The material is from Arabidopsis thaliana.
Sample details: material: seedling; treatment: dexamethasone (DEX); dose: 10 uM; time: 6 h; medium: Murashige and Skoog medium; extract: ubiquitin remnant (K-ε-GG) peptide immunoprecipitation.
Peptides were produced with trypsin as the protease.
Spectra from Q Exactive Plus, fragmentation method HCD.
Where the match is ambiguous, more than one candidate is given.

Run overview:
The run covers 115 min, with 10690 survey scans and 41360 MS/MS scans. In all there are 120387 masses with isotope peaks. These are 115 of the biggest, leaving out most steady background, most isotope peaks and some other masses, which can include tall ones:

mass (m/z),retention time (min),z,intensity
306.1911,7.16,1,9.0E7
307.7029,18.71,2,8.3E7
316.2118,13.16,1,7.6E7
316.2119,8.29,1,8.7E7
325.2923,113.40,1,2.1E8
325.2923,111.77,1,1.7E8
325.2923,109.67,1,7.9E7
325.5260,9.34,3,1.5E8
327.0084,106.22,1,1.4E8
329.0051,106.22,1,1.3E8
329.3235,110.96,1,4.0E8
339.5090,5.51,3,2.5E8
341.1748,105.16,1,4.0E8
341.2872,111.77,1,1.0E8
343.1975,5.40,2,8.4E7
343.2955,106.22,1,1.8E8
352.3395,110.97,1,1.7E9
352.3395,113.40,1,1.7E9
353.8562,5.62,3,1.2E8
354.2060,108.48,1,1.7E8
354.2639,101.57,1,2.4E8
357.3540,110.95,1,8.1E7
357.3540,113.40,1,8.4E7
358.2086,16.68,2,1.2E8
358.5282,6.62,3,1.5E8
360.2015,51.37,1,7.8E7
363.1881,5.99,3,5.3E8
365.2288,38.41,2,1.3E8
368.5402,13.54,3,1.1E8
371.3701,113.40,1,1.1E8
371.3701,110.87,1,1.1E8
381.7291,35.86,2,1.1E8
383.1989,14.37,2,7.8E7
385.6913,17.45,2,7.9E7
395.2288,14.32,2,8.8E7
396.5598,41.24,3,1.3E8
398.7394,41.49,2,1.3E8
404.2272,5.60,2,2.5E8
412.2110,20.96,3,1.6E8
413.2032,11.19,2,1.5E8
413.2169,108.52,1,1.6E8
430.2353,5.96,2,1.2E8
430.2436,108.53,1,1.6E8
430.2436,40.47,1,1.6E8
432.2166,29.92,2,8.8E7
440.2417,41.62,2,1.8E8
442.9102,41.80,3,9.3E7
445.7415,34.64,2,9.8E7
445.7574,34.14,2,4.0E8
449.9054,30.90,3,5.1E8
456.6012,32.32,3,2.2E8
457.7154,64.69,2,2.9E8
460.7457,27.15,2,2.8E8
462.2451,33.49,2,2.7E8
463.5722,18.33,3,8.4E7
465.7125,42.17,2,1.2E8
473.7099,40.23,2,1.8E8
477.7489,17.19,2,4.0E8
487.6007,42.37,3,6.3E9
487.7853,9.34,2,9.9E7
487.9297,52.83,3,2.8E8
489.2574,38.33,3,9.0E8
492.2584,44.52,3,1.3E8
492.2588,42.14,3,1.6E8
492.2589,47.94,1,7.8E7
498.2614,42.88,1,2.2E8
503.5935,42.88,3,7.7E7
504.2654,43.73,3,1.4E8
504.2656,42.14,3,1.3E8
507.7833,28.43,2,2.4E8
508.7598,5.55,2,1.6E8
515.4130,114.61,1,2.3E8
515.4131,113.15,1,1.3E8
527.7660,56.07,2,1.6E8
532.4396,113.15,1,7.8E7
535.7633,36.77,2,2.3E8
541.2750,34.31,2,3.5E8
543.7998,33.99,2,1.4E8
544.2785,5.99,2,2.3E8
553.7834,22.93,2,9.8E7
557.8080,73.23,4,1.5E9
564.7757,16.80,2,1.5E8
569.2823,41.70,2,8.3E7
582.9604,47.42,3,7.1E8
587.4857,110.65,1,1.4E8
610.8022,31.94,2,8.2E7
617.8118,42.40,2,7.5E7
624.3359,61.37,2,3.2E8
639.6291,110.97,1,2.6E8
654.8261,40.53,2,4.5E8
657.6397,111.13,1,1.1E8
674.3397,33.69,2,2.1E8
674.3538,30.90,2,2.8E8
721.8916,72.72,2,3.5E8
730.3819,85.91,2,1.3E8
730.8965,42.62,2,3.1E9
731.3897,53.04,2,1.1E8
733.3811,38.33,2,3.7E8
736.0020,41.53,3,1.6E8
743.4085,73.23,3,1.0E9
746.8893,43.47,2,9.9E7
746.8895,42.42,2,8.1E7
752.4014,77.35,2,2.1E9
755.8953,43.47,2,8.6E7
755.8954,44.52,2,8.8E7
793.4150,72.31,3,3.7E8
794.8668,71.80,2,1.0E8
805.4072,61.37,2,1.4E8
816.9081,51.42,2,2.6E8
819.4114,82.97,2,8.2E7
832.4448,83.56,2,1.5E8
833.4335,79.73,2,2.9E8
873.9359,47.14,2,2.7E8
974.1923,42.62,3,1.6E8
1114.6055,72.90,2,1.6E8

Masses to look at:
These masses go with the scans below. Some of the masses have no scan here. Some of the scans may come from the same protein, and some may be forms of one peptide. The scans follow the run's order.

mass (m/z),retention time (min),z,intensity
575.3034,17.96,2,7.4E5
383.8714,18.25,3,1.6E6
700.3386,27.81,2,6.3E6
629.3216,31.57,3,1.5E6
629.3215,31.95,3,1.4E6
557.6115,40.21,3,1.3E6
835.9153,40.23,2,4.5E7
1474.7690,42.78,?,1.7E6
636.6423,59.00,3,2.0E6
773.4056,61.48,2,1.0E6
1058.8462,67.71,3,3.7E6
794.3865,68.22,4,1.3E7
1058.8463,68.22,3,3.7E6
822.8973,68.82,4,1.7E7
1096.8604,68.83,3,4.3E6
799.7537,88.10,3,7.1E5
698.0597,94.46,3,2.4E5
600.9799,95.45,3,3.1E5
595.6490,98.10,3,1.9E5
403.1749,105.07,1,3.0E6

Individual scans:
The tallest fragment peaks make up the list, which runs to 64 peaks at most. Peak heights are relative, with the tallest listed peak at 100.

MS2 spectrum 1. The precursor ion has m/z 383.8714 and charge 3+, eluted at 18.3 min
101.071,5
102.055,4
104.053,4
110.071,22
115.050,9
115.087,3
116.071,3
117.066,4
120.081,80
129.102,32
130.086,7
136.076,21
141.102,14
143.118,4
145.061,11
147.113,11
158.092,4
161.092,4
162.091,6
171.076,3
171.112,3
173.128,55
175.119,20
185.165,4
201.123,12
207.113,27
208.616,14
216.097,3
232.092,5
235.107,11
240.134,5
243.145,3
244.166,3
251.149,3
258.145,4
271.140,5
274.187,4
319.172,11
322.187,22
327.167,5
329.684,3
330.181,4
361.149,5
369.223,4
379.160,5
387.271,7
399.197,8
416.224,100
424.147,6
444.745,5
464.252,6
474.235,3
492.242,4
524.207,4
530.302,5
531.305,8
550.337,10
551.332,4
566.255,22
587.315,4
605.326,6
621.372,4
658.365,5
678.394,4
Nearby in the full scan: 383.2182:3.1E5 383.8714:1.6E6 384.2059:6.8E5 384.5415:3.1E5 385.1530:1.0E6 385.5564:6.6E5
Proposed sequence: FSGSLK[GG]PGSR
Match probability: 0.99
Ions assigned: y1 175.119 | y3 319.172 | y4 416.224 | y4++ 208.616 | y5 658.365 | y5++ 329.684 | b2 235.107 | b4 379.160 | b5 492.242 | y1-NH3 158.092 | y4-NH3 399.197 | b4-H2O 361.149 | b5-H2O 474.235 | a2 207.113 | a5 464.252 | int(SG-CO) 117.066 | int(SG) 145.061 | int(SL-CO) 173.128 | int(SL) 201.123 | int(SGS) 232.092 | int(GSL-H2O) 240.134 | int(GSL) 258.145 | imm(F) 120.081

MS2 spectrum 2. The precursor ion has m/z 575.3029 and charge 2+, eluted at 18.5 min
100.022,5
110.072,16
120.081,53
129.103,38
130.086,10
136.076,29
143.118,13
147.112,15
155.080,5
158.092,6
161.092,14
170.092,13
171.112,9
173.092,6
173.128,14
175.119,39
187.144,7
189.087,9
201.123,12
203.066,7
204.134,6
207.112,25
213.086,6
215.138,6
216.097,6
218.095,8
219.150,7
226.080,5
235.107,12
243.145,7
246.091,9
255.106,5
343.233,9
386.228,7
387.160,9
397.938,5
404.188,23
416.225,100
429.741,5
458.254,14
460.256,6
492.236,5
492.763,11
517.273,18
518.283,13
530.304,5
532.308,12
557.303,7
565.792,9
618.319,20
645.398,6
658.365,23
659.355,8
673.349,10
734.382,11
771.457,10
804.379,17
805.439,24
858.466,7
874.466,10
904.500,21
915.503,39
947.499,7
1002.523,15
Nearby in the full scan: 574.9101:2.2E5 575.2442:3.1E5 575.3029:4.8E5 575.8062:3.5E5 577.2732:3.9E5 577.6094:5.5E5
The same neutral mass as scan 1, at another charge and at about the same time. Shared peaks include that scan's b2, b5, y1, y4 and y5.
Proposed sequence: FSGSLK[GG]PGSR
Match probability: 0.99
Ions assigned: y1 175.119 | y4 416.225 | y5 658.365 | y6 771.457 | y6++ 386.228 | y7 858.466 | y7++ 429.741 | y8 915.503 | y8++ 458.254 | y9 1002.523 | b2 235.107 | b5 492.236 | b6 734.382 | y1-NH3 158.092 | y9-H2O++ 492.763 | a2 207.112 | int(PG) 155.080 | int(SL-CO) 173.128 | int(SL) 201.123 | imm(F) 120.081

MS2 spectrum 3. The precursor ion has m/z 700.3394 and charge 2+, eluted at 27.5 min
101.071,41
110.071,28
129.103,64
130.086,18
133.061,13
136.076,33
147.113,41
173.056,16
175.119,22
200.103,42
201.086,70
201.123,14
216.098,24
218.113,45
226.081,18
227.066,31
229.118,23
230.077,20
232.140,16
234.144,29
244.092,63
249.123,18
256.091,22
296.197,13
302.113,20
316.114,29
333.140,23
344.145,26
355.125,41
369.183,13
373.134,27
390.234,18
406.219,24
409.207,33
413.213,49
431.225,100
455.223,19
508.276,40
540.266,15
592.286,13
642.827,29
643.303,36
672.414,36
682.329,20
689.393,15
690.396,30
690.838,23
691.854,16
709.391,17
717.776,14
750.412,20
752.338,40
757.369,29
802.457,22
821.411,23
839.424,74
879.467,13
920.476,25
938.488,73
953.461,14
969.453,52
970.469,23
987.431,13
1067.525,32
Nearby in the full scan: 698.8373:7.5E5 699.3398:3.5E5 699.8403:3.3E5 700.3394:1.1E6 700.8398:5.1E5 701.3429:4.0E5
Proposed sequence: TSK[GG]PDPVVEDQA
Match probability: 0.99
Ions assigned: y2 218.113 | y3 333.140 | y7 757.369 | y9 969.453 | b3 431.225 | b5 643.303 | b7 839.424 | b8 938.488 | b9 1067.525 | y2-H2O 200.103 | y2-NH3 201.086 | y3-NH3 316.114 | b3-H2O 413.213 | b7-H2O 821.411 | b8-H2O 920.476 | int(PVV) 296.197 | int(VED) 344.145 | int(EDQ-H2O) 355.125 | int(EDQ) 373.134 | int(PDPV) 409.207 | int(K[GG]PD) 455.223 | int(PDPVV) 508.276 | int(PVVED) 540.266 | imm(Q) 101.071

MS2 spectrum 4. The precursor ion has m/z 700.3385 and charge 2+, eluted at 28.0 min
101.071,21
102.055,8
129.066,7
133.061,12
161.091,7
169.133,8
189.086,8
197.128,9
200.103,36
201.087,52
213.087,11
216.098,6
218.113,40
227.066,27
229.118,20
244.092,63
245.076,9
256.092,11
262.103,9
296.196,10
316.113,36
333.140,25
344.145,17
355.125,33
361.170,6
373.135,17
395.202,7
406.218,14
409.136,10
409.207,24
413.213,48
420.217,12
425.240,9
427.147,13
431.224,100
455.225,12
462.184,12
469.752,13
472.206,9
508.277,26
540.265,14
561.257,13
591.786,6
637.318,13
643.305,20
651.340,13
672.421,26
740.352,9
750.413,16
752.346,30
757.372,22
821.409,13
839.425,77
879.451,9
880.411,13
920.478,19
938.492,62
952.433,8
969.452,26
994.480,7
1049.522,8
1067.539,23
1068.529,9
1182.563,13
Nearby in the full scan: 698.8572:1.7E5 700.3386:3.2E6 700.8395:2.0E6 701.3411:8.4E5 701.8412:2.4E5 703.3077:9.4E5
Same precursor as scan 3. The peaks in common include that scan's b5, b7, b8, b9, y2, y3, y7 and y9.
Proposed sequence: TSK[GG]PDPVVEDQA
Match probability: 0.99
Ions assigned: y2 218.113 | y3 333.140 | y4 462.184 | y5 561.257 | y7 757.372 | y9 969.452 | b2 189.086 | b3 431.224 | b5 643.305 | b6 740.352 | b7 839.425 | b7++ 420.217 | b8 938.492 | b8++ 469.752 | b9 1067.539 | b10 1182.563 | b10++ 591.786 | y2-H2O 200.103 | y2-NH3 201.087 | y3-NH3 316.113 | y9-NH3 952.433 | b3-H2O 413.213 | b7-H2O 821.409 | b8-H2O 920.478 | b9-H2O 1049.522 | a2 161.091 | int(PV-CO) 169.133 | int(PV) 197.128 | int(PD) 213.087 | int(DQ-CO) 216.098 | int(ED-H2O) 227.066 | int(VE) 229.118 | int(DQ) 244.092 | int(ED) 245.076 | int(PVV) 296.196 | int(VED) 344.145 | int(EDQ-H2O) 355.125 | int(EDQ) 373.135 | int(PDPV) 409.207 | int(PVVE) 425.240 | int(K[GG]PD) 455.225 | int(VEDQ) 472.206 | int(PDPVV) 508.277 | int(PVVED) 540.265 | int(PDPVVE) 637.318 | imm(Q) 101.071 | imm(E) 102.055

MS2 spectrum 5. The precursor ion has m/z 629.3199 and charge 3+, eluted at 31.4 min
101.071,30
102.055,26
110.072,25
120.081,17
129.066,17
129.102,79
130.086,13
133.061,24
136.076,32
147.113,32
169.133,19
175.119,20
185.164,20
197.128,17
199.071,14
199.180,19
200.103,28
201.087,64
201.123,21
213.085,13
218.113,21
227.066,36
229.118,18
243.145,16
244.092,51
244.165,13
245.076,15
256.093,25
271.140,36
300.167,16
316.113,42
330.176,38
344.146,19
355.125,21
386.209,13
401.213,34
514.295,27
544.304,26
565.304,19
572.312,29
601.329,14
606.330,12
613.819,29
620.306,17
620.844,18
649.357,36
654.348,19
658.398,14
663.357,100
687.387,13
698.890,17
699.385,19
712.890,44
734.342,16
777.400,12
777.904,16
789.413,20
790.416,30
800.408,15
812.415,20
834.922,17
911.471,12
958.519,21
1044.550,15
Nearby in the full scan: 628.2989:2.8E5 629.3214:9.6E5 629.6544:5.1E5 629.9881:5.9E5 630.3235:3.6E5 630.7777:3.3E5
Compared with scan 4, the neutral mass is about 486.28 Da heavier. Recurring here: scan 4's y2. Moved by the same mass, divided by the ion's charge: scan 4's b7++ to 663.357 (b12++ here), b8++ to 712.890 (b13++ here), b10++ to 834.922 (b15++ here).
Proposed sequence: SK[GG]ALSTSKPDPVVEDQA
Match probability: 0.99
Ions assigned: y2 218.113 | b2 330.176 | b3 401.213 | b4 514.295 | b5 601.329 | b7 789.413 | b11++ 613.819 | b12++ 663.357 | b13++ 712.890 | b14++ 777.400 | b15++ 834.922 | y2-H2O 200.103 | y2-NH3 201.087 | y3-NH3 316.113 | b7-H2O++ 386.209 | b12-H2O++ 654.348 | int(VED) 344.146 | imm(Q) 101.071 | imm(E) 102.055 | b14++ isotope 777.904

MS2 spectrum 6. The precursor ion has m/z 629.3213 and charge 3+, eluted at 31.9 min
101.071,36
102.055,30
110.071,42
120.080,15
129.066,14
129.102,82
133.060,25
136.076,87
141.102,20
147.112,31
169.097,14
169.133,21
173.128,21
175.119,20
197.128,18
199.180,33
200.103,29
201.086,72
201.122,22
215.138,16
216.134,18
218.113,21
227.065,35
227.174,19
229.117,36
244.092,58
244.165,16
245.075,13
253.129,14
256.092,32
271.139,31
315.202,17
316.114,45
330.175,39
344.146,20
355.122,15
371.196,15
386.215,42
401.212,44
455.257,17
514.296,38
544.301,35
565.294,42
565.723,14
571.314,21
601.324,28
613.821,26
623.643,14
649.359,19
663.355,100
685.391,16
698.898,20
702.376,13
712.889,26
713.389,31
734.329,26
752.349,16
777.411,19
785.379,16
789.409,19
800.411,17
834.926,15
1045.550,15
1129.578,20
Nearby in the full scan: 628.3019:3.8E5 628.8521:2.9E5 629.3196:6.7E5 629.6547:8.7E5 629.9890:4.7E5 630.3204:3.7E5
The same precursor as scan 5. Shared peaks include scan 5's b5, b7, b11++, b12++, b13++, b14++, b15++ and y2.
Proposed sequence: SK[GG]ALSTSKPDPVVEDQA
Match probability: 0.99
Ions assigned: y2 218.113 | b2 330.175 | b3 401.212 | b4 514.296 | b5 601.324 | b6 702.376 | b7 789.409 | b10 1129.578 | b10++ 565.294 | b11++ 613.821 | b12++ 663.355 | b13++ 712.889 | b14++ 777.411 | b15++ 834.926 | y2-H2O 200.103 | y2-NH3 201.086 | y3-NH3 316.114 | prec-NH3+++ 623.643 | int(VED) 344.146 | imm(Q) 101.071 | imm(E) 102.055 | b13++ isotope 713.389

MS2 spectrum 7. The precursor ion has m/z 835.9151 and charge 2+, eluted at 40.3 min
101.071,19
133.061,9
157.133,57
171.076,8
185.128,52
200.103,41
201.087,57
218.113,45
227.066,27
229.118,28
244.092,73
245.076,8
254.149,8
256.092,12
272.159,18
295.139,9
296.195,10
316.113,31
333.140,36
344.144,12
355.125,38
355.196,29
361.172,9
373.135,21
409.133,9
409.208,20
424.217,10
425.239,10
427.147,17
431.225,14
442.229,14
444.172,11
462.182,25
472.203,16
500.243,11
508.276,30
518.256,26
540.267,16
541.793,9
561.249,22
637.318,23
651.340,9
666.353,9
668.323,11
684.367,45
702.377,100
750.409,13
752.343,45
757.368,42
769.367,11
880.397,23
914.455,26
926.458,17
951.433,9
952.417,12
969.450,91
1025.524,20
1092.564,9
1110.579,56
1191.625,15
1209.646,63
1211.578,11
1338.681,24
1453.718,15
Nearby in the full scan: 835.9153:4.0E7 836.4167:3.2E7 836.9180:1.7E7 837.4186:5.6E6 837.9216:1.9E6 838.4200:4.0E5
Compared with scan 3, this peptide measures about 271.15 Da heavier. The peaks in common include that scan's y2, y3, y7 and y9. Shifted by that mass: that scan's b3 to 702.377 (b6 here), b5 to 914.455 (b8 here), b7 to 1110.579 (b10 here), b8 to 1209.646 (b11 here), b9 to 1338.681 (b12 here).
Proposed sequence: ALSTSK[GG]PDPVVEDQA
Match probability: 0.99
Ions assigned: y2 218.113 | y3 333.140 | y4 462.182 | y5 561.249 | y7 757.368 | y9 969.450 | y10 1211.578 | b2 185.128 | b3 272.159 | b6 702.377 | b8 914.455 | b10 1110.579 | b11 1209.646 | b12 1338.681 | b13 1453.718 | y2-H2O 200.103 | y2-NH3 201.087 | y3-NH3 316.113 | y4-H2O 444.172 | y9-H2O 951.433 | y9-NH3 952.417 | b3-H2O 254.149 | b4-H2O 355.196 | b5-H2O 442.229 | b6-H2O 684.367 | b10-H2O 1092.564 | b11-H2O 1191.625 | a2 157.133 | int(ED-H2O) 227.066 | int(VE) 229.118 | int(DQ) 244.092 | int(ED) 245.076 | int(PVV) 296.195 | int(VED) 344.144 | int(EDQ-H2O) 355.125 | int(EDQ) 373.135 | int(PDPV) 409.208 | int(PVVE) 425.239 | int(TSK[GG]) 431.225 | int(VEDQ) 472.203 | int(PDPVV) 508.276 | int(STSK[GG]) 518.256 | int(PVVED) 540.267 | int(PDPVVE) 637.318 | int(PVVEDQ) 668.323 | imm(Q) 101.071

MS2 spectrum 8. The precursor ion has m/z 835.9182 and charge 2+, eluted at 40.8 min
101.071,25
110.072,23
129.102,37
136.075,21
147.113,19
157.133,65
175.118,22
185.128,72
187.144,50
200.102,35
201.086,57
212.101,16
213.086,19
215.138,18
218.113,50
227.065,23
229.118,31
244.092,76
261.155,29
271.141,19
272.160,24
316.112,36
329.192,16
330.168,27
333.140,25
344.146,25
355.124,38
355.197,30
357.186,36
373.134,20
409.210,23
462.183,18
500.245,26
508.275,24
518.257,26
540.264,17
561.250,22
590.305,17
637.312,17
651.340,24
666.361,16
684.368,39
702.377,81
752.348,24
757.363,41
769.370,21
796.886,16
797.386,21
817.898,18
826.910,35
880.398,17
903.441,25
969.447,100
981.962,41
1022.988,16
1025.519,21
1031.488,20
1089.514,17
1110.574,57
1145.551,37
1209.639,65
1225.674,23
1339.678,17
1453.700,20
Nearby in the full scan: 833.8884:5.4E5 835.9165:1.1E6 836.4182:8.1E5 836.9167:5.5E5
The same precursor as scan 7. The peaks in common include scan 7's b11, b13, y2, y3, y4, y5, y7 and y9.
Proposed sequence: ALSTSK[GG]PDPVVEDQA
Match probability: 0.99
Ions assigned: y2 218.113 | y3 333.140 | y4 462.183 | y5 561.250 | y7 757.363 | y9 969.447 | b2 185.128 | b3 272.160 | b6 702.377 | b10 1110.574 | b11 1209.639 | b13 1453.700 | y2-H2O 200.102 | y2-NH3 201.086 | y3-NH3 316.112 | b4-H2O 355.197 | b6-H2O 684.368 | a2 157.133 | prec-H2O++ 826.910 | int(PD) 213.086 | int(VE) 229.118 | int(DQ) 244.092 | int(VED) 344.146 | int(EDQ-H2O) 355.124 | int(EDQ) 373.134 | int(PDPV) 409.210 | int(PDPVV) 508.275 | int(STSK[GG]) 518.257 | int(PVVED) 540.264 | imm(Q) 101.071

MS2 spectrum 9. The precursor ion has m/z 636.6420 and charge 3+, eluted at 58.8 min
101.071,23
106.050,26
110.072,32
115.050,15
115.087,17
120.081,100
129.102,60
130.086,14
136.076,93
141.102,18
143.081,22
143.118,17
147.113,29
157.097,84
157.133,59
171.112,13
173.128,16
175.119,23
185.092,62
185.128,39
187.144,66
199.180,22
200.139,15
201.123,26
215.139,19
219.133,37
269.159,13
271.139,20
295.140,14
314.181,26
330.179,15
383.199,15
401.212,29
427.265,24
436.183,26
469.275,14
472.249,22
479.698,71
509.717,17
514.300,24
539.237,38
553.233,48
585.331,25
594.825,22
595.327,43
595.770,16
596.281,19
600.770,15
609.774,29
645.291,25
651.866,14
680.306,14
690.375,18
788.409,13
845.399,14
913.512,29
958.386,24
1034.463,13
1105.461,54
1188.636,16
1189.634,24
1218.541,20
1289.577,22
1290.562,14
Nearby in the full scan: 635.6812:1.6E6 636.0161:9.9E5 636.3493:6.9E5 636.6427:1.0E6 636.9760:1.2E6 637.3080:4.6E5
Proposed sequence: SPYQEHTDFLASK[GG]ALS
Match probability: 0.85
Ions assigned: y1 106.050 | y2 219.133 | y6 690.375 | b2 185.092 | b8 958.386 | b8++ 479.698 | b9 1105.461 | b9++ 553.233 | b10 1218.541 | b10++ 609.774 | b11 1289.577 | b11++ 645.291 | b14++ 845.399 | y2-H2O 201.123 | y4-H2O 514.300 | b10-H2O++ 600.770 | a2 157.097 | int(LA-CO) 157.133 | int(LA) 185.128 | int(K[GG]A) 314.181 | int(SK[GG]) 330.179 | int(ASK[GG]) 401.212 | int(K[GG]AL) 427.265 | int(ASK[GG]A) 472.249 | imm(Q) 101.071 | imm(H) 110.072 | imm(F) 120.081 | imm(Y) 136.076

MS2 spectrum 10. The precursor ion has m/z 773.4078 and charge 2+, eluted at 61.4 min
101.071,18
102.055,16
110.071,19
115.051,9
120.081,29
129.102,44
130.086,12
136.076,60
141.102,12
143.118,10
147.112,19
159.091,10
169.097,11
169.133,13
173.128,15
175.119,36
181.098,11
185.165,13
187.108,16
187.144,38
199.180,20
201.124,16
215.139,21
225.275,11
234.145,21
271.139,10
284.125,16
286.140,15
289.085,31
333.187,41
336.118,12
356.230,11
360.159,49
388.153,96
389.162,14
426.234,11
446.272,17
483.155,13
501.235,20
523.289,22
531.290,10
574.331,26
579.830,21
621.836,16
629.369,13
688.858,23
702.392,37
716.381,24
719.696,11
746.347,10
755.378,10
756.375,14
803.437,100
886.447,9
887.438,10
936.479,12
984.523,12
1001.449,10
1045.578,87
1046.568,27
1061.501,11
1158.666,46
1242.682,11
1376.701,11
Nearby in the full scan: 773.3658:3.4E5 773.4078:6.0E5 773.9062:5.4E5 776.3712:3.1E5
Proposed sequence: [Acetyl]-MDVIK[GG]TQQISAR
Match probability: 0.99
Ions assigned: y1 175.119 | y3 333.187 | y4 446.272 | y5 574.331 | y6 702.392 | y7 803.437 | y8 1045.578 | y8++ 523.289 | y9 1158.666 | y9++ 579.830 | y10++ 629.369 | b2 289.085 | b3 388.153 | b4 501.235 | a3 360.159 | int(IS-CO) 173.128 | int(IS) 201.124 | int(IK[GG]) 356.230 | imm(Q) 101.071

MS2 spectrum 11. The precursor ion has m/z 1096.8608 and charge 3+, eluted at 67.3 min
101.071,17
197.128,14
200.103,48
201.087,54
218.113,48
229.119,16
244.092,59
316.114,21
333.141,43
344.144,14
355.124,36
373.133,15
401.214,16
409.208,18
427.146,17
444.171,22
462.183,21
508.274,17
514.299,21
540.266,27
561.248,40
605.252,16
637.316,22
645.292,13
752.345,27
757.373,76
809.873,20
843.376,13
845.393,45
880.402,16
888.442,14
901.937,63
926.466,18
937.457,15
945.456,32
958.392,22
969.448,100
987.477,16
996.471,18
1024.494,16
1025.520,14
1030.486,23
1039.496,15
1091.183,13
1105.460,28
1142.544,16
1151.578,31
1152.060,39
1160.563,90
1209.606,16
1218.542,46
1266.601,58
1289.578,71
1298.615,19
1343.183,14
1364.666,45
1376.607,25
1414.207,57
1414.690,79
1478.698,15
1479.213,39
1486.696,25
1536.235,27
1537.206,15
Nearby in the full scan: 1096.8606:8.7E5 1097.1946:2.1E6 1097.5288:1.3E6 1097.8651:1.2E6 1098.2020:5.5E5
Proposed sequence: SPYQEHTDFLASK[GG]ALSTSK[GG]PDPVVEDQA
Match probability: 0.40
Ions assigned: y2 218.113 | y3 333.141 | y4 462.183 | y5 561.248 | y7 757.373 | y9 969.448 | y11 1298.615 | y13 1486.696 | b5 605.252 | b7 843.376 | b8 958.392 | b9 1105.460 | b10 1218.542 | b11 1289.578 | b11++ 645.292 | b12 1376.607 | b13++ 809.873 | b14++ 845.393 | b15++ 901.937 | b16++ 945.456 | b18++ 1039.496 | b19++ 1160.563 | b21++ 1266.601 | b23++ 1364.666 | b24++ 1414.207 | b25++ 1478.698 | b26++ 1536.235 | y2-H2O 200.103 | y2-NH3 201.087 | y3-NH3 316.114 | y4-H2O 444.171 | b17-NH3++ 987.477 | b18-H2O++ 1030.486 | b19-NH3++ 1152.060 | prec-NH3+++ 1091.183 | int(PV) 197.128 | int(VE) 229.119 | int(DQ) 244.092 | int(VED) 344.144 | int(EDQ-H2O) 355.124 | int(EDQ) 373.133 | int(ASK[GG]) 401.214 | int(PDPV) 409.208 | int(PDPVV) 508.274 | int(LASK[GG]) 514.299 | int(PVVED) 540.266 | int(PDPVVE) 637.316 | imm(Q) 101.071

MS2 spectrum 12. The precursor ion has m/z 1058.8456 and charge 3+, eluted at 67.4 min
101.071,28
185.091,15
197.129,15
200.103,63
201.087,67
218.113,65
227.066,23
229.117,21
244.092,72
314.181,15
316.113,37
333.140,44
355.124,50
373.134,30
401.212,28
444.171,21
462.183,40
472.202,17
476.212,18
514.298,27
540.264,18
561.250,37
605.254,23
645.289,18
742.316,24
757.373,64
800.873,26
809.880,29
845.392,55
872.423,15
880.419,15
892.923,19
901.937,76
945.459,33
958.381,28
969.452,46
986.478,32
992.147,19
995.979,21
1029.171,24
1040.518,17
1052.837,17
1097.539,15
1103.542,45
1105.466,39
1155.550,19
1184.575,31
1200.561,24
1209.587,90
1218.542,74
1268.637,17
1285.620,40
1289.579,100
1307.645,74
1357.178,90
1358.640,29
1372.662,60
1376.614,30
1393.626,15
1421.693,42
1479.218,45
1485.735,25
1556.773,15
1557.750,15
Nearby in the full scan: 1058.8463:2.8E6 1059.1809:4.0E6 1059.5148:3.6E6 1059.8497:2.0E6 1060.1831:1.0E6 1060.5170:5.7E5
Compared with scan 9, the neutral mass is about 1266.61 Da heavier. Recurring here: that scan's b2, b8, b9, b10, b11, b11++ and b14++. Shifted by that mass: that scan's y1 to 1372.662 (y13 here), y2 to 1485.735 (y14 here).
Proposed sequence: SPYQEHTDFLASK[GG]ALSTSKPDPVVEDQA
Match probability: 0.99
Ions assigned: y2 218.113 | y3 333.140 | y4 462.183 | y5 561.250 | y7 757.373 | y9 969.452 | y10 1097.539 | y11 1184.575 | y12 1285.620 | y13 1372.662 | y14 1485.735 | y15 1556.773 | b2 185.091 | b4 476.212 | b5 605.254 | b6 742.316 | b8 958.381 | b9 1105.466 | b10 1218.542 | b11 1289.579 | b11++ 645.289 | b12 1376.614 | b13++ 809.880 | b14++ 845.392 | b15++ 901.937 | b16++ 945.459 | b17++ 995.979 | b19++ 1103.542 | b21++ 1209.587 | b23++ 1307.645 | b24++ 1357.178 | b25++ 1421.693 | b26++ 1479.218 | y2-H2O 200.103 | y2-NH3 201.087 | y3-NH3 316.113 | y4-H2O 444.171 | y10-H2O++ 540.264 | b13-H2O++ 800.873 | b15-H2O++ 892.923 | b21-H2O++ 1200.561 | prec-H2O+++ 1052.837 | int(PV) 197.129 | int(VE) 229.117 | int(DQ) 244.092 | int(K[GG]A) 314.181 | int(EDQ-H2O) 355.124 | int(EDQ) 373.134 | int(ASK[GG]) 401.212 | int(VEDQ) 472.202 | int(LASK[GG]) 514.298 | imm(Q) 101.071

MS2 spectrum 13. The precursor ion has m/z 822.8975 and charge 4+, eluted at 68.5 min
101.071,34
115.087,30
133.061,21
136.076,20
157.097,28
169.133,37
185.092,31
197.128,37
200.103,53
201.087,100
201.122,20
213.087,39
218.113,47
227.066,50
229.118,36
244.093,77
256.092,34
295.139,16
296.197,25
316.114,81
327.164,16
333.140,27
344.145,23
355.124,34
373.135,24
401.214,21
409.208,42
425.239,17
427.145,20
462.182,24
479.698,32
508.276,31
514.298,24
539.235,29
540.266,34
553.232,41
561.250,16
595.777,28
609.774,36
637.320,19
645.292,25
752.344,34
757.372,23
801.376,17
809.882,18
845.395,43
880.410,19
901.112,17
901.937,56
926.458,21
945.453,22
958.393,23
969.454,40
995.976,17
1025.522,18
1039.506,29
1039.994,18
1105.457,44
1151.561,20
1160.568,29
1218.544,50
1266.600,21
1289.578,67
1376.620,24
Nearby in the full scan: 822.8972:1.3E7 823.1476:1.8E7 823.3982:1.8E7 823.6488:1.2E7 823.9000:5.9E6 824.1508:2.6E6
Relative to scan 12, this peptide measures about 114.05 Da heavier. The peaks in common include that scan's b16++, b17++, y2, y3, y4, y5, y7 and y9. Moved by the same mass, divided by the ion's charge: that scan's b19++ to 1160.568, b21++ to 1266.600.
Proposed sequence: SPYQEHTDFLASK[GG]ALSTSK[GG]PDPVVEDQA
Match probability: 0.60
Ions assigned: y2 218.113 | y3 333.140 | y4 462.182 | y5 561.250 | y7 757.372 | y9 969.454 | b2 185.092 | b8 958.393 | b8++ 479.698 | b9 1105.457 | b9++ 553.232 | b10 1218.544 | b10++ 609.774 | b11 1289.578 | b11++ 645.292 | b12 1376.620 | b13++ 809.882 | b14++ 845.395 | b15++ 901.937 | b16++ 945.453 | b17++ 995.976 | b19++ 1160.568 | b21++ 1266.600 | y2-H2O 200.103 | y2-NH3 201.087 | y3-NH3 316.114 | b19-H2O++ 1151.561 | a2 157.097 | int(PV-CO) 169.133 | int(PV) 197.128 | int(LS) 201.122 | int(PD) 213.087 | int(VE) 229.118 | int(DQ) 244.093 | int(PVV) 296.197 | int(VED) 344.145 | int(EDQ-H2O) 355.124 | int(EDQ) 373.135 | int(ASK[GG]) 401.214 | int(PDPV) 409.208 | int(PVVE) 425.239 | int(PDPVV) 508.276 | int(LASK[GG]) 514.298 | int(PVVED) 540.266 | int(PDPVVE) 637.320 | imm(Q) 101.071 | imm(Y) 136.076

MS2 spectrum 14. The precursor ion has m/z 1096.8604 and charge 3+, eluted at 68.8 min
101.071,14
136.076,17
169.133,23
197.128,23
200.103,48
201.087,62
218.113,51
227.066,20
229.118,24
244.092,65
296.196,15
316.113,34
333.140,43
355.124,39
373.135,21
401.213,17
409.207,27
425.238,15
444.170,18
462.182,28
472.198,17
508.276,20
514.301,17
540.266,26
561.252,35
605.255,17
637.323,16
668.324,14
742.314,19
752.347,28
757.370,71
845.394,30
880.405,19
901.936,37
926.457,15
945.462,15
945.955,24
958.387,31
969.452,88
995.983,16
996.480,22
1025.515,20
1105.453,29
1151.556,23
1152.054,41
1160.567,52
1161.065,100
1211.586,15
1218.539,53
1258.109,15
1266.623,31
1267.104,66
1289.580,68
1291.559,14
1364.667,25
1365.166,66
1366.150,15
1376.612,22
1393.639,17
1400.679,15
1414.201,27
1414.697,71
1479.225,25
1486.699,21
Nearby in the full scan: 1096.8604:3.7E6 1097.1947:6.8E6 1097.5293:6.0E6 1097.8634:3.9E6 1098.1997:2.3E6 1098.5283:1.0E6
Compared with scan 12, this peptide measures about 114.04 Da heavier. The peaks in common include that scan's b16++, b17++, y2, y3, y4, y5, y7 and y9. Shifted by that mass, divided by the ion's charge: scan 12's b19++ to 1160.567, b23++ to 1364.667, b24++ to 1414.201, y10 to 1211.586, y13 to 1486.699.
Proposed sequence: SPYQEHTDFLASK[GG]ALSTSK[GG]PDPVVEDQA
Match probability: 0.70
Ions assigned: y2 218.113 | y3 333.140 | y4 462.182 | y5 561.252 | y7 757.370 | y9 969.452 | y10 1211.586 | y13 1486.699 | b5 605.255 | b6 742.314 | b8 958.387 | b9 1105.453 | b10 1218.539 | b11 1289.580 | b12 1376.612 | b14++ 845.394 | b15++ 901.936 | b16++ 945.462 | b17++ 995.983 | b19++ 1160.567 | b23++ 1364.667 | b24++ 1414.201 | y2-H2O 200.103 | y2-NH3 201.087 | y3-NH3 316.113 | y4-H2O 444.170 | b19-H2O++ 1151.556 | b19-NH3++ 1152.054 | int(PV-CO) 169.133 | int(PV) 197.128 | int(VE) 229.118 | int(DQ) 244.092 | int(PVV) 296.196 | int(EDQ-H2O) 355.124 | int(EDQ) 373.135 | int(ASK[GG]) 401.213 | int(PDPV) 409.207 | int(PVVE) 425.238 | int(PDPVV) 508.276 | int(LASK[GG]) 514.301 | int(PVVED) 540.266 | int(PDPVVE) 637.323 | int(PVVEDQ) 668.324 | imm(Q) 101.071 | imm(Y) 136.076 | b17++ isotope 996.480 | b19++ isotope 1161.065 | b23++ isotope 1365.166 | b24++ isotope 1414.697

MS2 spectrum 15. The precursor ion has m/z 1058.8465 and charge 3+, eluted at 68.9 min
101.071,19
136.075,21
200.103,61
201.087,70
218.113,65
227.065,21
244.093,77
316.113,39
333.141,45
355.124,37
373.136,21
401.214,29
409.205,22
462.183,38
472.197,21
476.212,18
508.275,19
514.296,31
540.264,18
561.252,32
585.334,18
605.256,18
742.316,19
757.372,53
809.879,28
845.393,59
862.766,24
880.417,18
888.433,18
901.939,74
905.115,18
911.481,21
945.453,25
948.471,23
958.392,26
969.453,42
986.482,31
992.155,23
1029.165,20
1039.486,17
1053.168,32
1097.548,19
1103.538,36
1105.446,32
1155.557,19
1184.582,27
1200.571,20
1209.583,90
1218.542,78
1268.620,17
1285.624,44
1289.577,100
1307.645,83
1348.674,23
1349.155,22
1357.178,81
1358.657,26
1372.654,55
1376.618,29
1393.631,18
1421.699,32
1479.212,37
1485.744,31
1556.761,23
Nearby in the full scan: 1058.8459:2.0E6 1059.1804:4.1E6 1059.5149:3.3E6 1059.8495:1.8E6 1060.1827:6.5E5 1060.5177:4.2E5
The same precursor as scan 12, but 2 min later. Shared peaks include that scan's y5, y7, y9, y10, y11, y12, y13 and y14.
Proposed sequence: SPYQEHTDFLASK[GG]ALSTSKPDPVVEDQA
Match probability: 0.99
Ions assigned: y2 218.113 | y3 333.141 | y4 462.183 | y5 561.252 | y7 757.372 | y9 969.453 | y10 1097.548 | y11 1184.582 | y12 1285.624 | y13 1372.654 | y14 1485.744 | b4 476.212 | b5 605.256 | b6 742.316 | b8 958.392 | b10 1218.542 | b11 1289.577 | b12 1376.618 | b13++ 809.879 | b14++ 845.393 | b15++ 901.939 | b16++ 945.453 | b18++ 1039.486 | b19++ 1103.538 | b21++ 1209.583 | b23++ 1307.645 | b24++ 1357.178 | b25++ 1421.699 | b26++ 1479.212 | y2-H2O 200.103 | y2-NH3 201.087 | y3-NH3 316.113 | b21-H2O++ 1200.571 | b24-NH3++ 1348.674 | prec-NH3+++ 1053.168 | int(DQ) 244.093 | int(EDQ-H2O) 355.124 | int(EDQ) 373.136 | int(ASK[GG]) 401.214 | int(PDPV) 409.205 | int(PDPVV) 508.275 | int(LASK[GG]) 514.296 | int(PVVED) 540.264 | imm(Q) 101.071 | imm(Y) 136.075

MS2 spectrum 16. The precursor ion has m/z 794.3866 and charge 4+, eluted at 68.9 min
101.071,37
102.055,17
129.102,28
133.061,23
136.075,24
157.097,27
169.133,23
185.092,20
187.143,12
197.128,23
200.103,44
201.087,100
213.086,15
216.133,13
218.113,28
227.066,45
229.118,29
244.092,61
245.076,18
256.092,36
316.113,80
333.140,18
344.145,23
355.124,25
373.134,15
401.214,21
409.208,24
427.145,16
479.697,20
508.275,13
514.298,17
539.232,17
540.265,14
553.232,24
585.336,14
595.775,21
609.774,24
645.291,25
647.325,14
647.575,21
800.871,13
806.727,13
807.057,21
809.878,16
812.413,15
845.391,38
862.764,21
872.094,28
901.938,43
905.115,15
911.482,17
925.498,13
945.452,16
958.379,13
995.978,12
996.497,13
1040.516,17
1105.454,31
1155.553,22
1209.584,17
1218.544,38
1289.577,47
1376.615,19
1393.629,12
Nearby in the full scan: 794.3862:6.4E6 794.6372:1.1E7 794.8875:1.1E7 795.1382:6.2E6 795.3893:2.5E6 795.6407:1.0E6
Same neutral mass as scan 15, at another charge and at about the same time. Shared peaks include that scan's b12, b13++, b14++, b15++, b16++, b21++, y2 and y3.
Proposed sequence: SPYQEHTDFLASK[GG]ALSTSKPDPVVEDQA
Match probability: 0.99
Ions assigned: y2 218.113 | y3 333.140 | b2 185.092 | b8 958.379 | b8++ 479.697 | b9 1105.454 | b9++ 553.232 | b10 1218.544 | b10++ 609.774 | b11 1289.577 | b11++ 645.291 | b12 1376.615 | b13++ 809.878 | b14++ 845.391 | b15++ 901.938 | b16++ 945.452 | b17++ 995.978 | b21++ 1209.584 | b21+++ 806.727 | b23+++ 872.094 | b24+++ 905.115 | y2-H2O 200.103 | y2-NH3 201.087 | y3-NH3 316.113 | b13-H2O++ 800.871 | a2 157.097 | int(PV-CO) 169.133 | int(PV) 197.128 | int(PD) 213.086 | int(SK) 216.133 | int(ED-H2O) 227.066 | int(VE) 229.118 | int(DQ) 244.092 | int(ED) 245.076 | int(VED) 344.145 | int(EDQ-H2O) 355.124 | int(EDQ) 373.134 | int(ASK[GG]) 401.214 | int(PDPV) 409.208 | int(PDPVV) 508.275 | int(LASK[GG]) 514.298 | int(PVVED) 540.265 | imm(Q) 101.071 | imm(E) 102.055 | imm(Y) 136.075 | b21+++ isotope 807.057

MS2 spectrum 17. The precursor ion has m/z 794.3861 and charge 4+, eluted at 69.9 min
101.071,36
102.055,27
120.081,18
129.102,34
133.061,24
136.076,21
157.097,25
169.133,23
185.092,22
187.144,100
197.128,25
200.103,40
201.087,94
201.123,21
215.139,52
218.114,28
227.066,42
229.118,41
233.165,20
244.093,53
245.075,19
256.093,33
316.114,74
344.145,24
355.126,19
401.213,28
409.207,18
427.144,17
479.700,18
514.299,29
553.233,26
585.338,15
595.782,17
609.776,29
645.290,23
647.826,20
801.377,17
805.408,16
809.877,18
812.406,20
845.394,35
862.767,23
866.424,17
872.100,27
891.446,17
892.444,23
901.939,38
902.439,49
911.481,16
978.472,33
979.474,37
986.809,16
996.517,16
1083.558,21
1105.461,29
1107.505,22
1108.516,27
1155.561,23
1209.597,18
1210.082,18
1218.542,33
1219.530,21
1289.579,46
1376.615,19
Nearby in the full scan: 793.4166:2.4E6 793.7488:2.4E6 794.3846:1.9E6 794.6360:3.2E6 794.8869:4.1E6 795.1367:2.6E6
Same neutral mass as scan 12, at another charge, but 3 min later. Recurring here: that scan's b11, b11++, b12, b13++, b14++, b15++, b21++ and y2.
Proposed sequence: SPYQEHTDFLASK[GG]ALSTSKPDPVVEDQA
Match probability: 0.90
Ions assigned: y2 218.114 | b2 185.092 | b8++ 479.700 | b9 1105.461 | b9++ 553.233 | b10 1218.542 | b10++ 609.776 | b11 1289.579 | b11++ 645.290 | b12 1376.615 | b13++ 809.877 | b14++ 845.394 | b15++ 901.939 | b21++ 1209.597 | b23+++ 872.100 | y2-H2O 200.103 | y2-NH3 201.087 | y3-NH3 316.114 | y16-NH3++ 891.446 | a2 157.097 | int(VED) 344.145 | int(ASK[GG]) 401.213 | int(PDPV) 409.207 | int(LASK[GG]) 514.299 | imm(Q) 101.071 | imm(E) 102.055 | imm(F) 120.081 | imm(Y) 136.076 | b15++ isotope 902.439

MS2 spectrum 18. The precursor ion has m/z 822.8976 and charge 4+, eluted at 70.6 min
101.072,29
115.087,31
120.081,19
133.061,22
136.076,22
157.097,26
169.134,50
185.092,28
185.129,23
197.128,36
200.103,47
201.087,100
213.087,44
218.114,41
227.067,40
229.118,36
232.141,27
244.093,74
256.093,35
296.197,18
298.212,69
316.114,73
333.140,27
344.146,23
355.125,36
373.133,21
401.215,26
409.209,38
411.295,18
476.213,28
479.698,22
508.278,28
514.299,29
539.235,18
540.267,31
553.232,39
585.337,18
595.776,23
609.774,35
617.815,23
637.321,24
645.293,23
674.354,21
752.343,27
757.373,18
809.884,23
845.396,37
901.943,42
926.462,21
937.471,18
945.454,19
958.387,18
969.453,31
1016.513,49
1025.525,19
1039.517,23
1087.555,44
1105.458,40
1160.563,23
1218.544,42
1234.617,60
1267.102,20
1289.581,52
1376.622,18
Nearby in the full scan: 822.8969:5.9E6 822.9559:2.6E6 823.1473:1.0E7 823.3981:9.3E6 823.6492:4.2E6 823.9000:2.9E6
Compared with scan 15, the neutral mass is about 114.04 Da heavier. Recurring here: scan 15's b13++, b14++, b15++, b16++, y2, y3, y7 and y9. Moved by the same mass, divided by the ion's charge: scan 15's b19++ to 1160.563.
Proposed sequence: SPYQEHTDFLASK[GG]ALSTSK[GG]PDPVVEDQA
Match probability: 0.80
Ions assigned: y2 218.114 | y3 333.140 | y7 757.373 | y9 969.453 | b2 185.092 | b4 476.213 | b8 958.387 | b8++ 479.698 | b9 1105.458 | b9++ 553.232 | b10 1218.544 | b10++ 609.774 | b11 1289.581 | b11++ 645.293 | b12 1376.622 | b13++ 809.884 | b14++ 845.396 | b15++ 901.943 | b16++ 945.454 | b19++ 1160.563 | y2-H2O 200.103 | y2-NH3 201.087 | y3-NH3 316.114 | a2 157.097 | int(PV-CO) 169.134 | int(LA) 185.129 | int(PV) 197.128 | int(PD) 213.087 | int(VE) 229.118 | int(DQ) 244.093 | int(PVV) 296.197 | int(VED) 344.146 | int(EDQ-H2O) 355.125 | int(EDQ) 373.133 | int(ASK[GG]) 401.215 | int(PDPV) 409.209 | int(PDPVV) 508.278 | int(LASK[GG]) 514.299 | int(PVVED) 540.267 | int(PDPVVE) 637.321 | imm(Q) 101.072 | imm(F) 120.081 | imm(Y) 136.076

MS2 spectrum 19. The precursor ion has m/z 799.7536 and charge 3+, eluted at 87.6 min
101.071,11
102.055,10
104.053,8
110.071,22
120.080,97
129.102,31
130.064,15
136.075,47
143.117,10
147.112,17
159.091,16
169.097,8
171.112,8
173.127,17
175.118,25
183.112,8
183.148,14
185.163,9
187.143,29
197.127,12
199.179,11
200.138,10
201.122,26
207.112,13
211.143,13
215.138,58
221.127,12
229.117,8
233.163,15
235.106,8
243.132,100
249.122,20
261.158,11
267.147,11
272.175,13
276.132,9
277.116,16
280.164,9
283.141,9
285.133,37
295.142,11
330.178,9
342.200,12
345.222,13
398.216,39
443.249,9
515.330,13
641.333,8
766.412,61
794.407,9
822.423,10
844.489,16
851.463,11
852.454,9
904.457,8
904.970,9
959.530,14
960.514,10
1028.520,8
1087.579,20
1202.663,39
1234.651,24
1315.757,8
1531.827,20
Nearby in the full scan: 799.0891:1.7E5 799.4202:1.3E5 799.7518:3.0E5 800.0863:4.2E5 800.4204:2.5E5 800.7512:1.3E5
Proposed sequence: LEVTFFEPSIFQDSK[GG]GLGLR
Match probability: 0.99
Ions assigned: y1 175.118 | y3 345.222 | y5 515.330 | y7 844.489 | y8 959.530 | y9 1087.579 | y10 1234.651 | y13 1531.827 | y13++ 766.412 | y15++ 904.457 | y17++ 1028.520 | b2 243.132 | b3 342.200 | b4 443.249 | y14-NH3++ 822.423 | a2 215.138 | int(GL-CO) 143.117 | int(GL) 171.112 | int(VT-CO) 173.127 | int(VT-H2O) 183.112 | int(VT) 201.122 | int(TF-CO) 221.127 | int(EV) 229.117 | int(IF-CO) 233.163 | int(TF) 249.122 | int(IF) 261.158 | int(FF-CO) 267.147 | int(FQ) 276.132 | int(FE) 277.116 | int(FF) 295.142 | imm(Q) 101.071 | imm(E) 102.055 | imm(F) 120.080

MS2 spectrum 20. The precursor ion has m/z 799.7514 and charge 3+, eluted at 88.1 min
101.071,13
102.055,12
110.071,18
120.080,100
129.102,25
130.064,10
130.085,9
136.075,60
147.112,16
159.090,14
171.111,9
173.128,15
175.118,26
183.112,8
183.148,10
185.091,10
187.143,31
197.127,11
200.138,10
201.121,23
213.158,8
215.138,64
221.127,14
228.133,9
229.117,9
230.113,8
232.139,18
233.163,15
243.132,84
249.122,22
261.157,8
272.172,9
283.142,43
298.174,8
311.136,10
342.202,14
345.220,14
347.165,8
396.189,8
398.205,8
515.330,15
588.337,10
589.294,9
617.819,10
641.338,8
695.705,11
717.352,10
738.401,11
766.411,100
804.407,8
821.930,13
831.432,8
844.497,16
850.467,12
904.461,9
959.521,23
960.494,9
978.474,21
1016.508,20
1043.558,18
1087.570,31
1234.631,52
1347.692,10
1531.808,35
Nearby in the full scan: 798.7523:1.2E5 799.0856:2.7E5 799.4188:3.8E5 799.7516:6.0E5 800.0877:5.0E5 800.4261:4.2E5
The same precursor as scan 19. Recurring here: that scan's y5, y7, y8, y9, y10, y13, y13++ and y15++.
Proposed sequence: LEVTFFEPSIFQDSK[GG]GLGLR
Match probability: 0.99
Ions assigned: y1 175.118 | y3 345.220 | y5 515.330 | y7 844.497 | y8 959.521 | y9 1087.570 | y10 1234.631 | y10++ 617.819 | y13 1531.808 | y13++ 766.411 | y15++ 904.461 | b2 243.132 | b3 342.202 | y14-H2O++ 821.930 | a2 215.138 | int(GL) 171.111 | int(VT-CO) 173.128 | int(VT-H2O) 183.112 | int(PS) 185.091 | int(VT) 201.121 | int(TF-CO) 221.127 | int(GLG) 228.133 | int(EV) 229.117 | int(IF-CO) 233.163 | int(TF) 249.122 | int(IF) 261.157 | int(PSI) 298.174 | int(TFF) 396.189 | imm(Q) 101.071 | imm(E) 102.055 | imm(F) 120.080

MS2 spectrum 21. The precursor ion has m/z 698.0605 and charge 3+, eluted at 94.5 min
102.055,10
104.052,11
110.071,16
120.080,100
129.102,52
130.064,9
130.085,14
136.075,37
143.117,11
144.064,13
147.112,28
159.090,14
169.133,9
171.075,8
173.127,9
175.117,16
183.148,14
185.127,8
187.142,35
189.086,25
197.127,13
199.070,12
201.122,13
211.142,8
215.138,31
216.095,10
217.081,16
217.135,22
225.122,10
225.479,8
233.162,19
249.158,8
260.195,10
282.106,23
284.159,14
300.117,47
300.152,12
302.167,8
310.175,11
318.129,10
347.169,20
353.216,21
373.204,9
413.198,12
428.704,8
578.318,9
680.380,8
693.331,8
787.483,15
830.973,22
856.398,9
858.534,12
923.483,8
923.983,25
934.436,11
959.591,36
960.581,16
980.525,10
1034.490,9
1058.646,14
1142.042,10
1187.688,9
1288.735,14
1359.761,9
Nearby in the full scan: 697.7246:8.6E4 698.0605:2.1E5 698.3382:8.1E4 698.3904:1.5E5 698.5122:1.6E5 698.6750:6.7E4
Proposed sequence: DTTISTLATEVTAK[GG]LTALK selected as M+1
Match probability: 0.99
Ions assigned: y1 147.112 | y2 260.195 | y7 858.534 | y8 959.591 | y9 1058.646 | y10 1187.688 | y11 1288.735 | y12 1359.761 | y15++ 830.973 | b2 217.081 | b3 318.129 | y1-H2O 129.102 | y1-NH3 130.085 | b2-H2O 199.070 | b3-H2O 300.117 | b4-H2O 413.198 | a2 189.086 | int(TIS-H2O) 284.159 | int(TIS) 302.167 | int(STLA) 373.204 | imm(E) 102.055

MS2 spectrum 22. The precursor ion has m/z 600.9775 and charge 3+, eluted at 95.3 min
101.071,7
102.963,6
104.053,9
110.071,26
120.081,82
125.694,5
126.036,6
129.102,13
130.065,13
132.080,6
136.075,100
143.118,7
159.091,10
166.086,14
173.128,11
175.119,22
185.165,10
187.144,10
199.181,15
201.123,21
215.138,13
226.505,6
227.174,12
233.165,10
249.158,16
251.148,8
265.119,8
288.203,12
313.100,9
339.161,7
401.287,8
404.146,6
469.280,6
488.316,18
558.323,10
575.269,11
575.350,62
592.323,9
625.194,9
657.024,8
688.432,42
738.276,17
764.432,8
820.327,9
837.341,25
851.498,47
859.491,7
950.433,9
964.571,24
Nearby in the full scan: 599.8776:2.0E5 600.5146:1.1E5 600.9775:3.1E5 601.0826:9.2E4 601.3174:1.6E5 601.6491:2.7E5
Proposed sequence: TNDM[Oxidation]M[Oxidation]LVIYLSSLIR
Match probability: 0.99
Ions assigned: y1 175.119 | y2 288.203 | y3 401.287 | y4 488.316 | y5 575.350 | y6 688.432 | y7 851.498 | y8 964.571 | b5 625.194 | b6 738.276 | b7 837.341 | b8 950.433 | y5-NH3 558.323 | b7-NH3 820.327 | int(LS-CO) 173.128 | int(LI-CO) 199.181 | int(LS) 201.123 | int(LI) 227.174 | imm(M) 104.053 | imm(Y) 136.075

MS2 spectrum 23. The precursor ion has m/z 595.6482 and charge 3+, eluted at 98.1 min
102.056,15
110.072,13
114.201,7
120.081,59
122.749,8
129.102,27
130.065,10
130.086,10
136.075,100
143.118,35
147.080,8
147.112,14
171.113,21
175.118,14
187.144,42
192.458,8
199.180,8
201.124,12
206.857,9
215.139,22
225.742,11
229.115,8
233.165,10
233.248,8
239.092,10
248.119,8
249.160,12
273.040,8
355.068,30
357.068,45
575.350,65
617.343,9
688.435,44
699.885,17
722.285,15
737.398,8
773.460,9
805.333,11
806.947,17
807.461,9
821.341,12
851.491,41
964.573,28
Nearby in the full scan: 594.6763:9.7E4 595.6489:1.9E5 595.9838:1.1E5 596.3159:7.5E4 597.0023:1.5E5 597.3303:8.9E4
Proposed sequence: TNDMM[Oxidation]LVIYLSSLIR
Match probability: 0.45
Other contenders: TNDM[Oxidation]MLVIYLSSLIR 0.45
Ions assigned (top candidate): y1 175.118 | y5 575.350 | y6 688.435 | y7 851.491 | y8 964.573 | b6 722.285 | b7 821.341 | imm(Y) 136.075

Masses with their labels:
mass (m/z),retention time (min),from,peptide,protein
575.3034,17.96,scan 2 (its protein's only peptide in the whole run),FSGSLK[GG]PGSR,Late embryogenesis abundant protein LEA-2 subgroup domain-containing protein (A0A5S9WPI9) (rests on one peptide)
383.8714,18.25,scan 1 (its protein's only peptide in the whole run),FSGSLK[GG]PGSR,Late embryogenesis abundant protein LEA-2 subgroup domain-containing protein (A0A5S9WPI9) (rests on one peptide)
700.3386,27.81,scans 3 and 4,TSK[GG]PDPVVEDQA,RPS2C
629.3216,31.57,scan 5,SK[GG]ALSTSKPDPVVEDQA,RPS2C
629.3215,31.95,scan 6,SK[GG]ALSTSKPDPVVEDQA,RPS2C
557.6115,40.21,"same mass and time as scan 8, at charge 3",ALSTSK[GG]PDPVVEDQA,RPS2C
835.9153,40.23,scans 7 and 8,ALSTSK[GG]PDPVVEDQA,RPS2C
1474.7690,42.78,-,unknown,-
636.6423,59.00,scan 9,SPYQEHTDFLASK[GG]ALS,RPS2C
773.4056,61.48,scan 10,[Acetyl]-MDVIK[GG]TQQISAR,RPN8A (or a close relative)
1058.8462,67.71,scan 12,SPYQEHTDFLASK[GG]ALSTSKPDPVVEDQA,RPS2C
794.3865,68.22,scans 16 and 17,SPYQEHTDFLASK[GG]ALSTSKPDPVVEDQA,RPS2C
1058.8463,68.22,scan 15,SPYQEHTDFLASK[GG]ALSTSKPDPVVEDQA,RPS2C
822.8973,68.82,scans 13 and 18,SPYQEHTDFLASK[GG]ALSTSK[GG]PDPVVEDQA (uncertain),"RPS2C, if the peptide is right"
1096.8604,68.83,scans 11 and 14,SPYQEHTDFLASK[GG]ALSTSK[GG]PDPVVEDQA (uncertain),"RPS2C, if the peptide is right"
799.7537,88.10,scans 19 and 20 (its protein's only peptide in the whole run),LEVTFFEPSIFQDSK[GG]GLGLR,SAMDC1 (rests on one peptide)
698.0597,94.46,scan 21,DTTISTLATEVTAK[GG]LTALK selected as M+1,RPN8A (or a close relative)
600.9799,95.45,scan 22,TNDM[Oxidation]M[Oxidation]LVIYLSSLIR,RPN8A (or a close relative)
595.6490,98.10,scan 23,TNDMM[Oxidation]LVIYLSSLIR (site uncertain),RPN8A (or a close relative)
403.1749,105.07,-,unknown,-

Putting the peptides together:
- Scans 3, 4, 5, 6, 7, 8, 9, 12, 15, 16 and 17: 5 peptides of Small ribosomal subunit protein uS5x (RPS2C, P49688). These scans cover residues 258-285 of its 285 residues. Scans 11, 13, 14 and 18 may belong here too.
- Scans 10, 21, 22 and 23: 3 peptides of 26S proteasome non-ATPase regulatory subunit 7 homolog A (RPN8A, O24412). These scans cover residues 1-12, 189-207 and 261-275 of its 308 residues. Each could also come from a close relative.